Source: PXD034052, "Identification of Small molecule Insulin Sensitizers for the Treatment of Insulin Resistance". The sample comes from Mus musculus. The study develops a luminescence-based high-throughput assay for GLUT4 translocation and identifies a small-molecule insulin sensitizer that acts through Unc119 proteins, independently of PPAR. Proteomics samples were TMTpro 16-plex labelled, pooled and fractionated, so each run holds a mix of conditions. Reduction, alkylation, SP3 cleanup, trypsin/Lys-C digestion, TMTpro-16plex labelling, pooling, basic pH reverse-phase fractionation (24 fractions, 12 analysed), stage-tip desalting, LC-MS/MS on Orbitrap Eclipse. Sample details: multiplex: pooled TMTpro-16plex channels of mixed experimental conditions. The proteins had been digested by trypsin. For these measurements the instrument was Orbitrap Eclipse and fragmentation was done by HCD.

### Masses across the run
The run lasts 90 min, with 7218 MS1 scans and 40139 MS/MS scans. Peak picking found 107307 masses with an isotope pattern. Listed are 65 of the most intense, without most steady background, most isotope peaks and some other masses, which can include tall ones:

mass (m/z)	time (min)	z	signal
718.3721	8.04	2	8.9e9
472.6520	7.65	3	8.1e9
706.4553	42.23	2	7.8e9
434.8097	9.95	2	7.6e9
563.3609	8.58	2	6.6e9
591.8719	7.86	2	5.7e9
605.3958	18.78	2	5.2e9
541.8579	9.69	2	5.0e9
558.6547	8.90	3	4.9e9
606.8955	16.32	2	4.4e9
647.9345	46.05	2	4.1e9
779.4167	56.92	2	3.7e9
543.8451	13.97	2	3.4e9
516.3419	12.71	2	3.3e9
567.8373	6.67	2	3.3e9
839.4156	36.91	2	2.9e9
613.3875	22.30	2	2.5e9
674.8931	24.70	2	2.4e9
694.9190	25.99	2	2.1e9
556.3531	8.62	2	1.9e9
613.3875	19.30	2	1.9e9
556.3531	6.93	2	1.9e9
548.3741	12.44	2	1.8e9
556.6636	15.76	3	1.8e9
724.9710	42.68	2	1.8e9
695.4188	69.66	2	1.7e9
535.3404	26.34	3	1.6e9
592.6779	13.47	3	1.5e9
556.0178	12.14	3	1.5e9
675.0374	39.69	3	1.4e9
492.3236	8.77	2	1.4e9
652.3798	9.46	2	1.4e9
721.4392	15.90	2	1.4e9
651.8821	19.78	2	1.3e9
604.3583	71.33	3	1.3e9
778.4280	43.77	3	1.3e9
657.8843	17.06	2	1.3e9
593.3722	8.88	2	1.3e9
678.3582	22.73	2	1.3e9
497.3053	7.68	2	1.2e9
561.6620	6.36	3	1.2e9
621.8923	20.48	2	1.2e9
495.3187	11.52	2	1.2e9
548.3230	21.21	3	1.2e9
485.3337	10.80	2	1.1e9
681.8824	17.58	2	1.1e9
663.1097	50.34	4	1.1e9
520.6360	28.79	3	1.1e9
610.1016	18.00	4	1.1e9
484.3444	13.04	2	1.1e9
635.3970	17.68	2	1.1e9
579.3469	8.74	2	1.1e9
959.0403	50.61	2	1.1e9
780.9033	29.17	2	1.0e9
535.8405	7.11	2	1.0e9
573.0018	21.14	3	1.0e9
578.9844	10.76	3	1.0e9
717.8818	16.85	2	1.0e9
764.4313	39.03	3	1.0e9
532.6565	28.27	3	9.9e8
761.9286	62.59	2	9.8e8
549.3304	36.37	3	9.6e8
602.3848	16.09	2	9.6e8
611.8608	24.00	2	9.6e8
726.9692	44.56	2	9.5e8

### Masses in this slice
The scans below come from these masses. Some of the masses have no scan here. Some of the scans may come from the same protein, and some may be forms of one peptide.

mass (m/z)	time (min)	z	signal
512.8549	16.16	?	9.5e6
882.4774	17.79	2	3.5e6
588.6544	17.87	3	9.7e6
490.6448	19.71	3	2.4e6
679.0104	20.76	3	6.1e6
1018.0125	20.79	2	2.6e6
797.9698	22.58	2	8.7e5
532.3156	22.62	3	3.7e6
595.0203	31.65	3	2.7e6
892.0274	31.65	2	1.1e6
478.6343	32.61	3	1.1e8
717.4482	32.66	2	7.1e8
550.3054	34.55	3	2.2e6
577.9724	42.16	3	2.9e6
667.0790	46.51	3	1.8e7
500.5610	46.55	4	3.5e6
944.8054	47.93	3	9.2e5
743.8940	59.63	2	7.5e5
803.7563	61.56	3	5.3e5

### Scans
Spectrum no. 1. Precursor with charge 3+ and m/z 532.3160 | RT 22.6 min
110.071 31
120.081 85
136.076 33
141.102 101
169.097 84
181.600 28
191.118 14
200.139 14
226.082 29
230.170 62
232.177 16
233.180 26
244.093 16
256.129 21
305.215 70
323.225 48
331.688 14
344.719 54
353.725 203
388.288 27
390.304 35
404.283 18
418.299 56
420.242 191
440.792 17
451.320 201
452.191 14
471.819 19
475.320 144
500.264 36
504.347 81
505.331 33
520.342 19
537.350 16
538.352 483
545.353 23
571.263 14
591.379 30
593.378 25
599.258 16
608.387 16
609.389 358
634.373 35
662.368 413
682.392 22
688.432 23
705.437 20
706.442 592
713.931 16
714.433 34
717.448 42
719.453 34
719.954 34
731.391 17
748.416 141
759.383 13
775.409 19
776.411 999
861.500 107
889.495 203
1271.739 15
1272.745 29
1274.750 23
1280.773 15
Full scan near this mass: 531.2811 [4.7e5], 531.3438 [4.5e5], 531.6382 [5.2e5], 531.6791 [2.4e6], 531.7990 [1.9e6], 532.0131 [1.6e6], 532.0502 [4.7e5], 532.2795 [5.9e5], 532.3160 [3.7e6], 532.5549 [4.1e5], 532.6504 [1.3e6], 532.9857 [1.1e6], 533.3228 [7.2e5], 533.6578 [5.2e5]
Best hit: (tmtpro)-DLENLPASK(tmtpro) [99%]
Protein: Actin-related protein 2/3 complex subunit 2 (Arpc2, Q9CVB6)
Assigned peaks:
141.102 → int PA-CO
169.097 → int PA
226.082 → int EN-H2O
244.093 → int EN
256.129 → int PAS
305.215 → intact tag
344.719 → y4-H2O²⁺
353.725 → y4²⁺
420.242 → b1
451.320 → y1
505.331 → a2
520.342 → y2-H2O
538.352 → y2
591.379 → y3-H2O
609.389 → y3
634.373 → a3
662.368 → b3
688.432 → y4-H2O
706.442 → y4
748.416 → a4
759.383 → b4-NH3
776.411 → b4
861.500 → a5
889.495 → b5

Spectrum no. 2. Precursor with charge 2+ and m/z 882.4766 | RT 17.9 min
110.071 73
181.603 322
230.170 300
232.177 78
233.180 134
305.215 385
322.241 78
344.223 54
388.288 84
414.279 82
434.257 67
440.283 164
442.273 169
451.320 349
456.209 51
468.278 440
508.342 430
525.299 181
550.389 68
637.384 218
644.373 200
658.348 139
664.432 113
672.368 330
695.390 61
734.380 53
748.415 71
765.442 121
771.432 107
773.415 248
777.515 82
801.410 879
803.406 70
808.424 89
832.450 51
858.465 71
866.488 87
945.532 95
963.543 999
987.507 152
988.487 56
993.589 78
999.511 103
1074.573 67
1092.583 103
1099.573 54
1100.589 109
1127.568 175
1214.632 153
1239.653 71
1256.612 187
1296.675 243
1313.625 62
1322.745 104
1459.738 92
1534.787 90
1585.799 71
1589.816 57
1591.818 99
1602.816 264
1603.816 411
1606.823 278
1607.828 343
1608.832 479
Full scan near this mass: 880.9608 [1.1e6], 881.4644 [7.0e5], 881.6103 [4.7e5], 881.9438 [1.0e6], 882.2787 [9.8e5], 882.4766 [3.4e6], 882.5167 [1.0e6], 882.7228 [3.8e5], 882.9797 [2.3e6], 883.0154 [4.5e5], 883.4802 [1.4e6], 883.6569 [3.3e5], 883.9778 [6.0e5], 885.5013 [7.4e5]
Best hit: (tmtpro)-YGFEPTQEGK(tmtpro) [99%]
Protein: Large ribosomal subunit protein mL41 (Mrpl41, Q9CQN7)
Assigned peaks:
305.215 → intact tag
440.283 → a1
451.320 → y1
456.209 → int EPTQ
468.278 → b1
508.342 → y2
525.299 → b2
637.384 → y3
644.373 → a3
672.368 → b3
748.415 → y4-NH3
765.442 → y4
773.415 → a4
801.410 → b4
866.488 → y5
945.532 → y6-H2O
963.543 → y6
999.511 → b6
1074.573 → y7-H2O
1092.583 → y7
1099.573 → a7
1127.568 → b7
1239.653 → y8
1256.612 → b8
1296.675 → y9
1313.625 → b9

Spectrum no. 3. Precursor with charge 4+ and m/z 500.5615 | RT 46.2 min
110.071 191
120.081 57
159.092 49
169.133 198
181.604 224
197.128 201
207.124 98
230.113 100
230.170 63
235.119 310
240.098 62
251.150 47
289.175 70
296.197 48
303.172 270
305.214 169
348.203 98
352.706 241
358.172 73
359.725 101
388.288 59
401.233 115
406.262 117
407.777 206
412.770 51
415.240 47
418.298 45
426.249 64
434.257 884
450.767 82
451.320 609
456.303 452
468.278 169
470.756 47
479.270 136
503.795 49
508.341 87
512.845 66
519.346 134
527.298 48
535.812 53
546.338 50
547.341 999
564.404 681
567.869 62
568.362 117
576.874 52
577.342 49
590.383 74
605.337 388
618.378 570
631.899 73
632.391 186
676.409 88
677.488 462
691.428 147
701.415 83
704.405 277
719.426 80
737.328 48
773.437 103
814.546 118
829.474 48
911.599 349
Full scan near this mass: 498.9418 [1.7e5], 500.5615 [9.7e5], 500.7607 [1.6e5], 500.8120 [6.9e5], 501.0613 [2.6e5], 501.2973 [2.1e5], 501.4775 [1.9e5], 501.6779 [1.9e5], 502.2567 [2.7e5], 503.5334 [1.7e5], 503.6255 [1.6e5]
Best hit: (tmtpro)-ELATQQLPHLLK(tmtpro) [99%]
Protein: Protein S100-A13 (S100a13, P97352)
Assigned peaks:
110.071 → imm H
207.124 → int PH-CO
230.113 → int TQ
235.119 → int PH
251.150 → int HL
305.214 → intact tag
348.203 → int LPH
358.172 → int TQQ
406.262 → a1
407.777 → y4²⁺
434.257 → b1
451.320 → y1
456.303 → y5²⁺
512.845 → y6²⁺
519.346 → a2
547.341 → b2
564.404 → y2
568.362 → y7-NH3²⁺
576.874 → y7²⁺
590.383 → a3
618.378 → b3
632.391 → y8-NH3²⁺
677.488 → y3
691.428 → y9²⁺
701.415 → b4-H2O
719.426 → b4
814.546 → y4
829.474 → b5-H2O
911.599 → y5

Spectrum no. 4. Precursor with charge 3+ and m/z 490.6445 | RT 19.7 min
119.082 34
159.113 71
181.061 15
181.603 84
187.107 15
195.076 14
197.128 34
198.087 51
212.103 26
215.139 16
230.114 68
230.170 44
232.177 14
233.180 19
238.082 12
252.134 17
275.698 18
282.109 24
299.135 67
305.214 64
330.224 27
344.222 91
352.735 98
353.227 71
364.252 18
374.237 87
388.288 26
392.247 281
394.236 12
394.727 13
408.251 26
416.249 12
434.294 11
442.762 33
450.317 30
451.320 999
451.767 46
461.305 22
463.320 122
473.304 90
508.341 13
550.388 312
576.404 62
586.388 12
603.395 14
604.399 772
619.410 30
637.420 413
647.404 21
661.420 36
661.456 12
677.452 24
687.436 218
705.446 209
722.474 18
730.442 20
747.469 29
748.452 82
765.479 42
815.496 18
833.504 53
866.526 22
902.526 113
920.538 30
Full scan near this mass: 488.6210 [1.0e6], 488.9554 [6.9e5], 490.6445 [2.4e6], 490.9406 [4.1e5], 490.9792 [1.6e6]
Best hit: (tmtpro)-SVLTQSVK(tmtpro) [99%]
Protein: Small nuclear ribonucleoprotein Sm D2 (Snrpd2, P62317)
Assigned peaks:
159.113 → int SV-CO
187.107 → int SV
197.128 → int LT-H2O
212.103 → int TQ-H2O
215.139 → int LT
230.114 → int TQ
275.698 → y2²⁺
305.214 → intact tag
364.252 → a1
374.237 → y4-H2O²⁺
392.247 → b1
434.294 → y1-NH3
451.320 → y1
463.320 → a2
473.304 → b2-H2O
550.388 → y2
576.404 → a3
586.388 → b3-H2O
604.399 → b3
619.410 → y3-H2O
637.420 → y3
677.452 → a4
687.436 → b4-H2O
705.446 → b4
747.469 → y4-H2O
748.452 → y4-NH3
765.479 → y4
815.496 → b5-H2O
833.504 → b5
866.526 → y5
902.526 → b6-H2O
920.538 → b6

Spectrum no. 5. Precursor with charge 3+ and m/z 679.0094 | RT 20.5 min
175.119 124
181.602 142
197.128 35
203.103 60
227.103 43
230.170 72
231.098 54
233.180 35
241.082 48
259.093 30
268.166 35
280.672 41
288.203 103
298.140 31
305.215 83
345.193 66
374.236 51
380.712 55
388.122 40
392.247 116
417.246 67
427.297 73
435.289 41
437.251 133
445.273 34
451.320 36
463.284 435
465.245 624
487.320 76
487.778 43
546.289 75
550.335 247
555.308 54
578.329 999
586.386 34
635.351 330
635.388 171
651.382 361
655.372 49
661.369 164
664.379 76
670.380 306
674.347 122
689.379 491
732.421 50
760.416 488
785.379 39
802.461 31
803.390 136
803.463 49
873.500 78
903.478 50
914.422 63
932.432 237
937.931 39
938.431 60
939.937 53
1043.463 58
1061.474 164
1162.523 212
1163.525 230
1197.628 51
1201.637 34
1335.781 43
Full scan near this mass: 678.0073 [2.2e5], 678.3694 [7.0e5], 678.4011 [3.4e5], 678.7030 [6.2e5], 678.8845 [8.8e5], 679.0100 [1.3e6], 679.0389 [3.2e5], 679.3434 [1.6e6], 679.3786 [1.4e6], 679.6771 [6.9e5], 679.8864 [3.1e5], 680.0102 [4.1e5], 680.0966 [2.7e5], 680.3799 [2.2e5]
Best hit: (tmtpro)-SAPEALTEEEQEELR [99%]
Protein: Tumor protein D52 (Tpd52, Q62393)
Assigned peaks:
175.119 → y1
288.203 → y2
298.140 → int APE
305.215 → intact tag
392.247 → b1
417.246 → y3
435.289 → a2
445.273 → b2-H2O
463.284 → b2
546.289 → y4
674.347 → y5
689.379 → b4
732.421 → a5
760.416 → b5
785.379 → y6-H2O
803.390 → y6
873.500 → b6
914.422 → y7-H2O
932.432 → y7
1043.463 → y8-H2O
1061.474 → y8
1162.523 → y9
1163.525 → y9+i

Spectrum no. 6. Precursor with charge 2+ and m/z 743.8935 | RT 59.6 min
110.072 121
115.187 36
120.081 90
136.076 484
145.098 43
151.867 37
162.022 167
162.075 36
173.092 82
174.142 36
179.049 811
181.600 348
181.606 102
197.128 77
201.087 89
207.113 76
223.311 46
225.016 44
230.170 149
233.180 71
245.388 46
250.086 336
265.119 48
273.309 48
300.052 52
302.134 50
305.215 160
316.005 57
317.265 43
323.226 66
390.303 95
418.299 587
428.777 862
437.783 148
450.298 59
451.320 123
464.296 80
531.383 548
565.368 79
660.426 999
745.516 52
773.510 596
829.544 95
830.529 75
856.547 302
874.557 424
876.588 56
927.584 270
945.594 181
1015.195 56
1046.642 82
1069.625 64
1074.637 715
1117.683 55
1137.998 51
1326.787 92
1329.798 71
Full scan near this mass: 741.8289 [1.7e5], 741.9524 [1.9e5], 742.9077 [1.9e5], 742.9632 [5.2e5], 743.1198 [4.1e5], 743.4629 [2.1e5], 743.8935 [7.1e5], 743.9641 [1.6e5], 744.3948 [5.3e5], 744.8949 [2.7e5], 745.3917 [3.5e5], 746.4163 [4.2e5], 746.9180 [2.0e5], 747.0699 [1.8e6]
Best hit: (tmtpro)-LIELTAEYAC(cam) [99%]
Protein: Complex I assembly factor ACAD9, mitochondrial (Acad9, Q8JZN5)
Assigned peaks:
136.076 → imm Y
145.098 → int TA-CO
173.092 → int TA
179.049 → y1
201.087 → int AE
250.086 → y2
302.134 → int TAE
305.215 → intact tag
390.303 → a1
418.299 → b1
531.383 → b2
660.426 → b3
745.516 → a4
773.510 → b4
856.547 → b5-H2O
874.557 → b5
927.584 → b6-H2O
945.594 → b6
1046.642 → a7
1074.637 → b7

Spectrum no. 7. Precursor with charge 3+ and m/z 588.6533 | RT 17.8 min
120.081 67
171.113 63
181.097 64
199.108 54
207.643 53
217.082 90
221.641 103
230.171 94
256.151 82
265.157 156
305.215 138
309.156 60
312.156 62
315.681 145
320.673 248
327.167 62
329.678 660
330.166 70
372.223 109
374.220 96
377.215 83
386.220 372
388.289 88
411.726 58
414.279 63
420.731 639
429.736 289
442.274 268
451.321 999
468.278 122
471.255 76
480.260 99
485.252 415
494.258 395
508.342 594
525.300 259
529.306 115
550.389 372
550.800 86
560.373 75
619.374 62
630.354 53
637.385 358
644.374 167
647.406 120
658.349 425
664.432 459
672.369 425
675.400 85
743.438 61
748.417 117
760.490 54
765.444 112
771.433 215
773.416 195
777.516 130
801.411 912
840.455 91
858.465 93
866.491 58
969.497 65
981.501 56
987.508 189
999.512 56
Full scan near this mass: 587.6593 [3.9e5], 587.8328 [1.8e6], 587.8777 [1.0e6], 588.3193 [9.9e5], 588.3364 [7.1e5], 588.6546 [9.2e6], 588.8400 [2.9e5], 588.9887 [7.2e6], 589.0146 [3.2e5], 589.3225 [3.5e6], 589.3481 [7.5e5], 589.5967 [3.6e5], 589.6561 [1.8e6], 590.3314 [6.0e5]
The same neutral mass as scan 2, in a different charge state and at about the same time. Recurring here: scan 2's b3, b4, b6, y1, y2, y3, y4 and y5.
Best hit: (tmtpro)-YGFEPTQEGK(tmtpro) [99%]
Protein: Large ribosomal subunit protein mL41 (Mrpl41, Q9CQN7)
Assigned peaks:
120.081 → imm F
305.215 → intact tag
309.156 → int PTQ-H2O
327.167 → int PTQ
374.220 → y4-H2O²⁺
451.321 → y1
468.278 → b1
508.342 → y2
525.300 → b2
619.374 → y3-H2O
637.385 → y3
644.374 → a3
672.369 → b3
748.417 → y4-NH3
765.444 → y4
773.416 → a4
801.411 → b4
866.491 → y5
981.501 → b6-H2O
999.512 → b6

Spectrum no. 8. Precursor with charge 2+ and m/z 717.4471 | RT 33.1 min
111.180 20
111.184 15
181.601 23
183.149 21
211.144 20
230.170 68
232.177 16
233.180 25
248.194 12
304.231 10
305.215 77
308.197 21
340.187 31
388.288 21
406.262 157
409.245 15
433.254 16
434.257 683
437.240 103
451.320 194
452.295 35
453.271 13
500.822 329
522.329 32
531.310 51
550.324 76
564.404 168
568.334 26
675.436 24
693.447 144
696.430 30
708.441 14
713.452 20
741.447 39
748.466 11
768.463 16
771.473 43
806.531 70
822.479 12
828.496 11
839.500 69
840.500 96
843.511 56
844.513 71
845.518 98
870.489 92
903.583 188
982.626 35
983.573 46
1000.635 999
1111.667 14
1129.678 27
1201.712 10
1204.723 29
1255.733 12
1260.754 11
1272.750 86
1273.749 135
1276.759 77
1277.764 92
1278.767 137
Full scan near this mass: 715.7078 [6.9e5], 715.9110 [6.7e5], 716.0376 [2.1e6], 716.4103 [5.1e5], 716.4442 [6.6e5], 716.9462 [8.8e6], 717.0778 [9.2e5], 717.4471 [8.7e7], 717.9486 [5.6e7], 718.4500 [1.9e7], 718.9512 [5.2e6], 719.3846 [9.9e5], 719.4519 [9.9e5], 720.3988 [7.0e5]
Best hit: (tmtpro)-EPPLELK(tmtpro) [99%]
Protein: Actin-related protein 2/3 complex subunit 2 (Arpc2, Q9CVB6)
Assigned peaks:
183.149 → int PL-CO
211.144 → int PL
305.215 → intact tag
308.197 → int PPL
340.187 → int PLE
406.262 → a1
434.257 → b1
437.240 → int PPLE
451.320 → y1
452.295 → y5²⁺
453.271 → int PLEL
500.822 → y6²⁺
531.310 → b2
550.324 → int PPLEL
564.404 → y2
675.436 → y3-H2O
693.447 → y3
708.441 → prec-H2O²⁺
713.452 → a4
741.447 → b4
806.531 → y4
870.489 → b5
903.583 → y5
982.626 → y6-H2O
983.573 → b6
1000.635 → y6

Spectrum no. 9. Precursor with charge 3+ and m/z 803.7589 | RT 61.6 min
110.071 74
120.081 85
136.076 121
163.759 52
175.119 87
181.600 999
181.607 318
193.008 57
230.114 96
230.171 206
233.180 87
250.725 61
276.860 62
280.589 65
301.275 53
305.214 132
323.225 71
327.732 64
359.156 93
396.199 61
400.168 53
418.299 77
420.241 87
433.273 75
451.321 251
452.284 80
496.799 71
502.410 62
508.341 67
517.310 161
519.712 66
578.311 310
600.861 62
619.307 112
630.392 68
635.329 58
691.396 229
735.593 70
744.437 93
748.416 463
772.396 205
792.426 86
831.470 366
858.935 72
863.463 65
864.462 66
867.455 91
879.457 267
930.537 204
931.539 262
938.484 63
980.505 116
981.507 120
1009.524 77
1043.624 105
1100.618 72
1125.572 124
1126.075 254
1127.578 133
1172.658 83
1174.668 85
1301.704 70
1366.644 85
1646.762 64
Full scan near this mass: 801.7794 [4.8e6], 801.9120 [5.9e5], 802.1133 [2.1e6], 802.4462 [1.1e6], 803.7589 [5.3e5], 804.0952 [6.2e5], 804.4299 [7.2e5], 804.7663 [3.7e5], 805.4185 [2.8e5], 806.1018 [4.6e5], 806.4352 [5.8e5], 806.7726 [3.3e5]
Best hit: (tmtpro)-DTGIGMTQEELVSNLGTIAR [99%]
Protein: Heat shock protein 75 kDa, mitochondrial (Trap1, Q9CQN1)
Assigned peaks:
175.119 → y1
305.214 → intact tag
359.156 → int TQE
420.241 → b1
517.310 → y5
578.311 → b3
630.392 → y6
691.396 → b4
744.437 → y7
748.416 → b5
831.470 → y8
879.457 → b6
930.537 → y9
980.505 → b7
981.507 → b7+i
1043.624 → y10
1172.658 → y11
1301.704 → y12
1366.644 → b10

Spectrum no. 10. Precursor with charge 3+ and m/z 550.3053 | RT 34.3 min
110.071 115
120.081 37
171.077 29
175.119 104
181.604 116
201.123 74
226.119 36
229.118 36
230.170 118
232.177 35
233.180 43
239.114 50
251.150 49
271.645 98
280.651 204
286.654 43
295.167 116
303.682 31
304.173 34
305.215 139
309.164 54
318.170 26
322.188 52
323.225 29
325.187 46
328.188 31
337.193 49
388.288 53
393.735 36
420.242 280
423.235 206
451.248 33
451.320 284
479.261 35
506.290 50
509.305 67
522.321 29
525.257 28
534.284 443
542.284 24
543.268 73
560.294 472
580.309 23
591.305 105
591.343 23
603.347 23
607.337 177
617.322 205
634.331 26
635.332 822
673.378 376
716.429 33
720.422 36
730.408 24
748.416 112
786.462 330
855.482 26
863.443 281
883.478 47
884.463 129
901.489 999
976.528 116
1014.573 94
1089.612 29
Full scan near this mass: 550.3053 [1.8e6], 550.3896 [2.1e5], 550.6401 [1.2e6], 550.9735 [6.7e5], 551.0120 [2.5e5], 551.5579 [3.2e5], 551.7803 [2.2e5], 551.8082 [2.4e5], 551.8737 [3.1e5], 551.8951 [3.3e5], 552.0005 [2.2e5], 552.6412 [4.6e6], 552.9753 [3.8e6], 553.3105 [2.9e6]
Best hit: (tmtpro)-DNTIN(deam)LIHTFR [99%]
Protein: Actin-related protein 2/3 complex subunit 2 (Arpc2, Q9CVB6)
Assigned peaks:
110.071 → imm H
120.081 → imm F
175.119 → y1
201.123 → int IN(deam)-CO
229.118 → int IN(deam)
239.114 → int HT
251.150 → int IH
271.645 → y4-H2O²⁺
280.651 → y4²⁺
305.215 → intact tag
322.188 → y2
328.188 → y5-H2O²⁺
337.193 → y5²⁺
393.735 → y6²⁺
420.242 → b1
423.235 → y3
451.248 → y7²⁺
479.261 → int N(deam)LIH
506.290 → a2
534.284 → b2
542.284 → y4-H2O
543.268 → y4-NH3
560.294 → y4
607.337 → a3
617.322 → b3-H2O
635.332 → b3
673.378 → y5
720.422 → a4
730.408 → b4-H2O
748.416 → b4
786.462 → y6
863.443 → b5
883.478 → y7-H2O
884.463 → y7-NH3
901.489 → y7
976.528 → b6
1014.573 → y8
1089.612 → b7

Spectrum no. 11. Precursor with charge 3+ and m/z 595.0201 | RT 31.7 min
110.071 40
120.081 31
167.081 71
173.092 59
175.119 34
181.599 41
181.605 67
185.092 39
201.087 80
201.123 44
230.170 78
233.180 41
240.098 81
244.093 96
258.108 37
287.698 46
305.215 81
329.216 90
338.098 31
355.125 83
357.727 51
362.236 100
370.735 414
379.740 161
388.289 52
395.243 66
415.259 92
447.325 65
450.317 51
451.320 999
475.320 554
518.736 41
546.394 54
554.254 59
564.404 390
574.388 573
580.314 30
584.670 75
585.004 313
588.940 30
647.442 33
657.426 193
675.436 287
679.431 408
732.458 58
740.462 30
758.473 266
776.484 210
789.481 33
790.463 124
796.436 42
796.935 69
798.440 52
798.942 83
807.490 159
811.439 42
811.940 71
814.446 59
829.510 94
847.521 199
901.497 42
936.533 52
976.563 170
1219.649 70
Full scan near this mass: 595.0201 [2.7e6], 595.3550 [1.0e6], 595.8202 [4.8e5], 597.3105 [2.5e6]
Best hit: (tmtpro)-GIVTTAEQDIK(tmtpro) [99%]
Protein: Heat shock protein 75 kDa, mitochondrial (Trap1, Q9CQN1)
Assigned peaks:
173.092 → int TA
201.087 → int AE
201.123 → int VT
240.098 → int EQ-H2O
244.093 → int QD
258.108 → int EQ
305.215 → intact tag
362.236 → b1
395.243 → y4-H2O²⁺
447.325 → a2
451.320 → y1
475.320 → b2
546.394 → a3
564.404 → y2
574.388 → b3
647.442 → a4
657.426 → b4-H2O
675.436 → b4
679.431 → y3
758.473 → b5-H2O
776.484 → b5
789.481 → y4-H2O
790.463 → y4-NH3
807.490 → y4
829.510 → b6-H2O
847.521 → b6
936.533 → y5
976.563 → b7
1219.649 → b9

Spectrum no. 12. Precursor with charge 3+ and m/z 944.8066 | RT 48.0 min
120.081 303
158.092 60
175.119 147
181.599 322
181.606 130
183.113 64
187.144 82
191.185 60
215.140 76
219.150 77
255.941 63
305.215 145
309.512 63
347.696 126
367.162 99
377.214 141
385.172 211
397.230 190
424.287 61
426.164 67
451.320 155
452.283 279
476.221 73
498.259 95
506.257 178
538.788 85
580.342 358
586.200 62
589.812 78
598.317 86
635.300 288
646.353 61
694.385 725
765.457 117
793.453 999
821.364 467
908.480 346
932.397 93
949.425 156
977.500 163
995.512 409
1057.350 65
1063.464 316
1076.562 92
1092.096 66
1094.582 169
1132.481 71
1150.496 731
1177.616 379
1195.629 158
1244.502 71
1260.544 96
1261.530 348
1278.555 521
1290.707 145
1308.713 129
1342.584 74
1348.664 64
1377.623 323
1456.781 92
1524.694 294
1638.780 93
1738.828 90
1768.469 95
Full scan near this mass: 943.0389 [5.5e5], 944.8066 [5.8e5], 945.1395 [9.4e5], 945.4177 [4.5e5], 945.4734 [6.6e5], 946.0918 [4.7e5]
Best hit: (tmtpro)-FQNVN(deam)SVTLFVQSNQGEEETTR [99%]
Protein: Thioredoxin-like protein 1 (Txnl1, Q8CDN6)
Assigned peaks:
120.081 → imm F
158.092 → y1-NH3
175.119 → y1
187.144 → int TL-CO
215.140 → int TL
305.215 → intact tag
377.214 → y3
424.287 → a1
452.283 → b1
506.257 → y4
580.342 → b2
635.300 → y5
694.385 → b3
765.457 → a4
793.453 → b4
821.364 → y7
908.480 → b5
932.397 → y8-NH3
949.425 → y8
977.500 → b6-H2O
995.512 → b6
1063.464 → y9
1076.562 → b7-H2O
1094.582 → b7
1132.481 → y10-H2O
1150.496 → y10
1177.616 → b8-H2O
1195.629 → b8
1260.544 → y11-H2O
1261.530 → y11-NH3
1278.555 → y11
1290.707 → b9-H2O
1308.713 → b9
1377.623 → y12
1524.694 → y13
1738.828 → y15

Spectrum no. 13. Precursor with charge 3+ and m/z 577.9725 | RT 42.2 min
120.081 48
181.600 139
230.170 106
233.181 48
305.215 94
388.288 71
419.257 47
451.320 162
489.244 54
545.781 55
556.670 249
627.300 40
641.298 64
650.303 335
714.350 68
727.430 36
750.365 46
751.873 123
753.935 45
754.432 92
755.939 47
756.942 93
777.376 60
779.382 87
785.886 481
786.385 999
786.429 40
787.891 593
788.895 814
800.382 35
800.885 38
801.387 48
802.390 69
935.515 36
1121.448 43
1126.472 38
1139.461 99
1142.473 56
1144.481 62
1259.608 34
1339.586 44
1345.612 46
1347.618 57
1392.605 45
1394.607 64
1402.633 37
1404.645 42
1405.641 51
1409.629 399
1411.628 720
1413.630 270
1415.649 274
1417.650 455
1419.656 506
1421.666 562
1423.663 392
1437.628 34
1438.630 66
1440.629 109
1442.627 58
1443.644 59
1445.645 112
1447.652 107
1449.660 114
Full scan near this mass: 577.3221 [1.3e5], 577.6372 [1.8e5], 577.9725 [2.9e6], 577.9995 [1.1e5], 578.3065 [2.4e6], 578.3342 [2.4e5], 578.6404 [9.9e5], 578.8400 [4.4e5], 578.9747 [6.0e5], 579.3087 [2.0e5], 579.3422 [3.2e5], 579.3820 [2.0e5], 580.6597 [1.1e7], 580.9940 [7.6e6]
Best hit: no confident match

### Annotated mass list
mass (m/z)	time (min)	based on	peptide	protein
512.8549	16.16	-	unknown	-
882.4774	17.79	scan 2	(tmtpro)-YGFEPTQEGK(tmtpro)	Mrpl41
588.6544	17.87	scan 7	(tmtpro)-YGFEPTQEGK(tmtpro)	Mrpl41
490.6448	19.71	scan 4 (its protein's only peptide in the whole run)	(tmtpro)-SVLTQSVK(tmtpro)	Snrpd2 (rests on one peptide)
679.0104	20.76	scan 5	(tmtpro)-SAPEALTEEEQEELR	Tpd52
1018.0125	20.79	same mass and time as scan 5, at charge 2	(tmtpro)-SAPEALTEEEQEELR	Tpd52
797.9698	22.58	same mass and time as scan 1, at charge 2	(tmtpro)-DLENLPASK(tmtpro)	Arpc2
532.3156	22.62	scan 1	(tmtpro)-DLENLPASK(tmtpro)	Arpc2
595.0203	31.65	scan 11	(tmtpro)-GIVTTAEQDIK(tmtpro)	Trap1
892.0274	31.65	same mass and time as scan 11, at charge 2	(tmtpro)-GIVTTAEQDIK(tmtpro)	Trap1
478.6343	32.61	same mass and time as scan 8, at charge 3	(tmtpro)-EPPLELK(tmtpro)	Arpc2
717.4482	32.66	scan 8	(tmtpro)-EPPLELK(tmtpro)	Arpc2
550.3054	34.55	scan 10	(tmtpro)-DNTIN(deam)LIHTFR	Arpc2
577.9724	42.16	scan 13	unknown	-
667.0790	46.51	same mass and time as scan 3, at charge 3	(tmtpro)-ELATQQLPHLLK(tmtpro)	S100a13
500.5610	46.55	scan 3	(tmtpro)-ELATQQLPHLLK(tmtpro)	S100a13
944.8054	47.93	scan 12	(tmtpro)-FQNVN(deam)SVTLFVQSNQGEEETTR	Txnl1
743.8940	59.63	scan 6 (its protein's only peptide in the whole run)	(tmtpro)-LIELTAEYAC(cam)	Acad9 (rests on one peptide)
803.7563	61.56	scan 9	(tmtpro)-DTGIGMTQEELVSNLGTIAR	Trap1

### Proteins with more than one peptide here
- Scans 1, 8 and 10: 3 peptides of Actin-related protein 2/3 complex subunit 2 (Arpc2, Q9CVB6). These scans cover residues 98-106, 204-210 and 238-248 of its 300 residues.
- Scans 9 and 11: 2 peptides of Heat shock protein 75 kDa, mitochondrial (Trap1, Q9CQN1). These scans cover residues 160-179 and 453-463 of its 706 residues.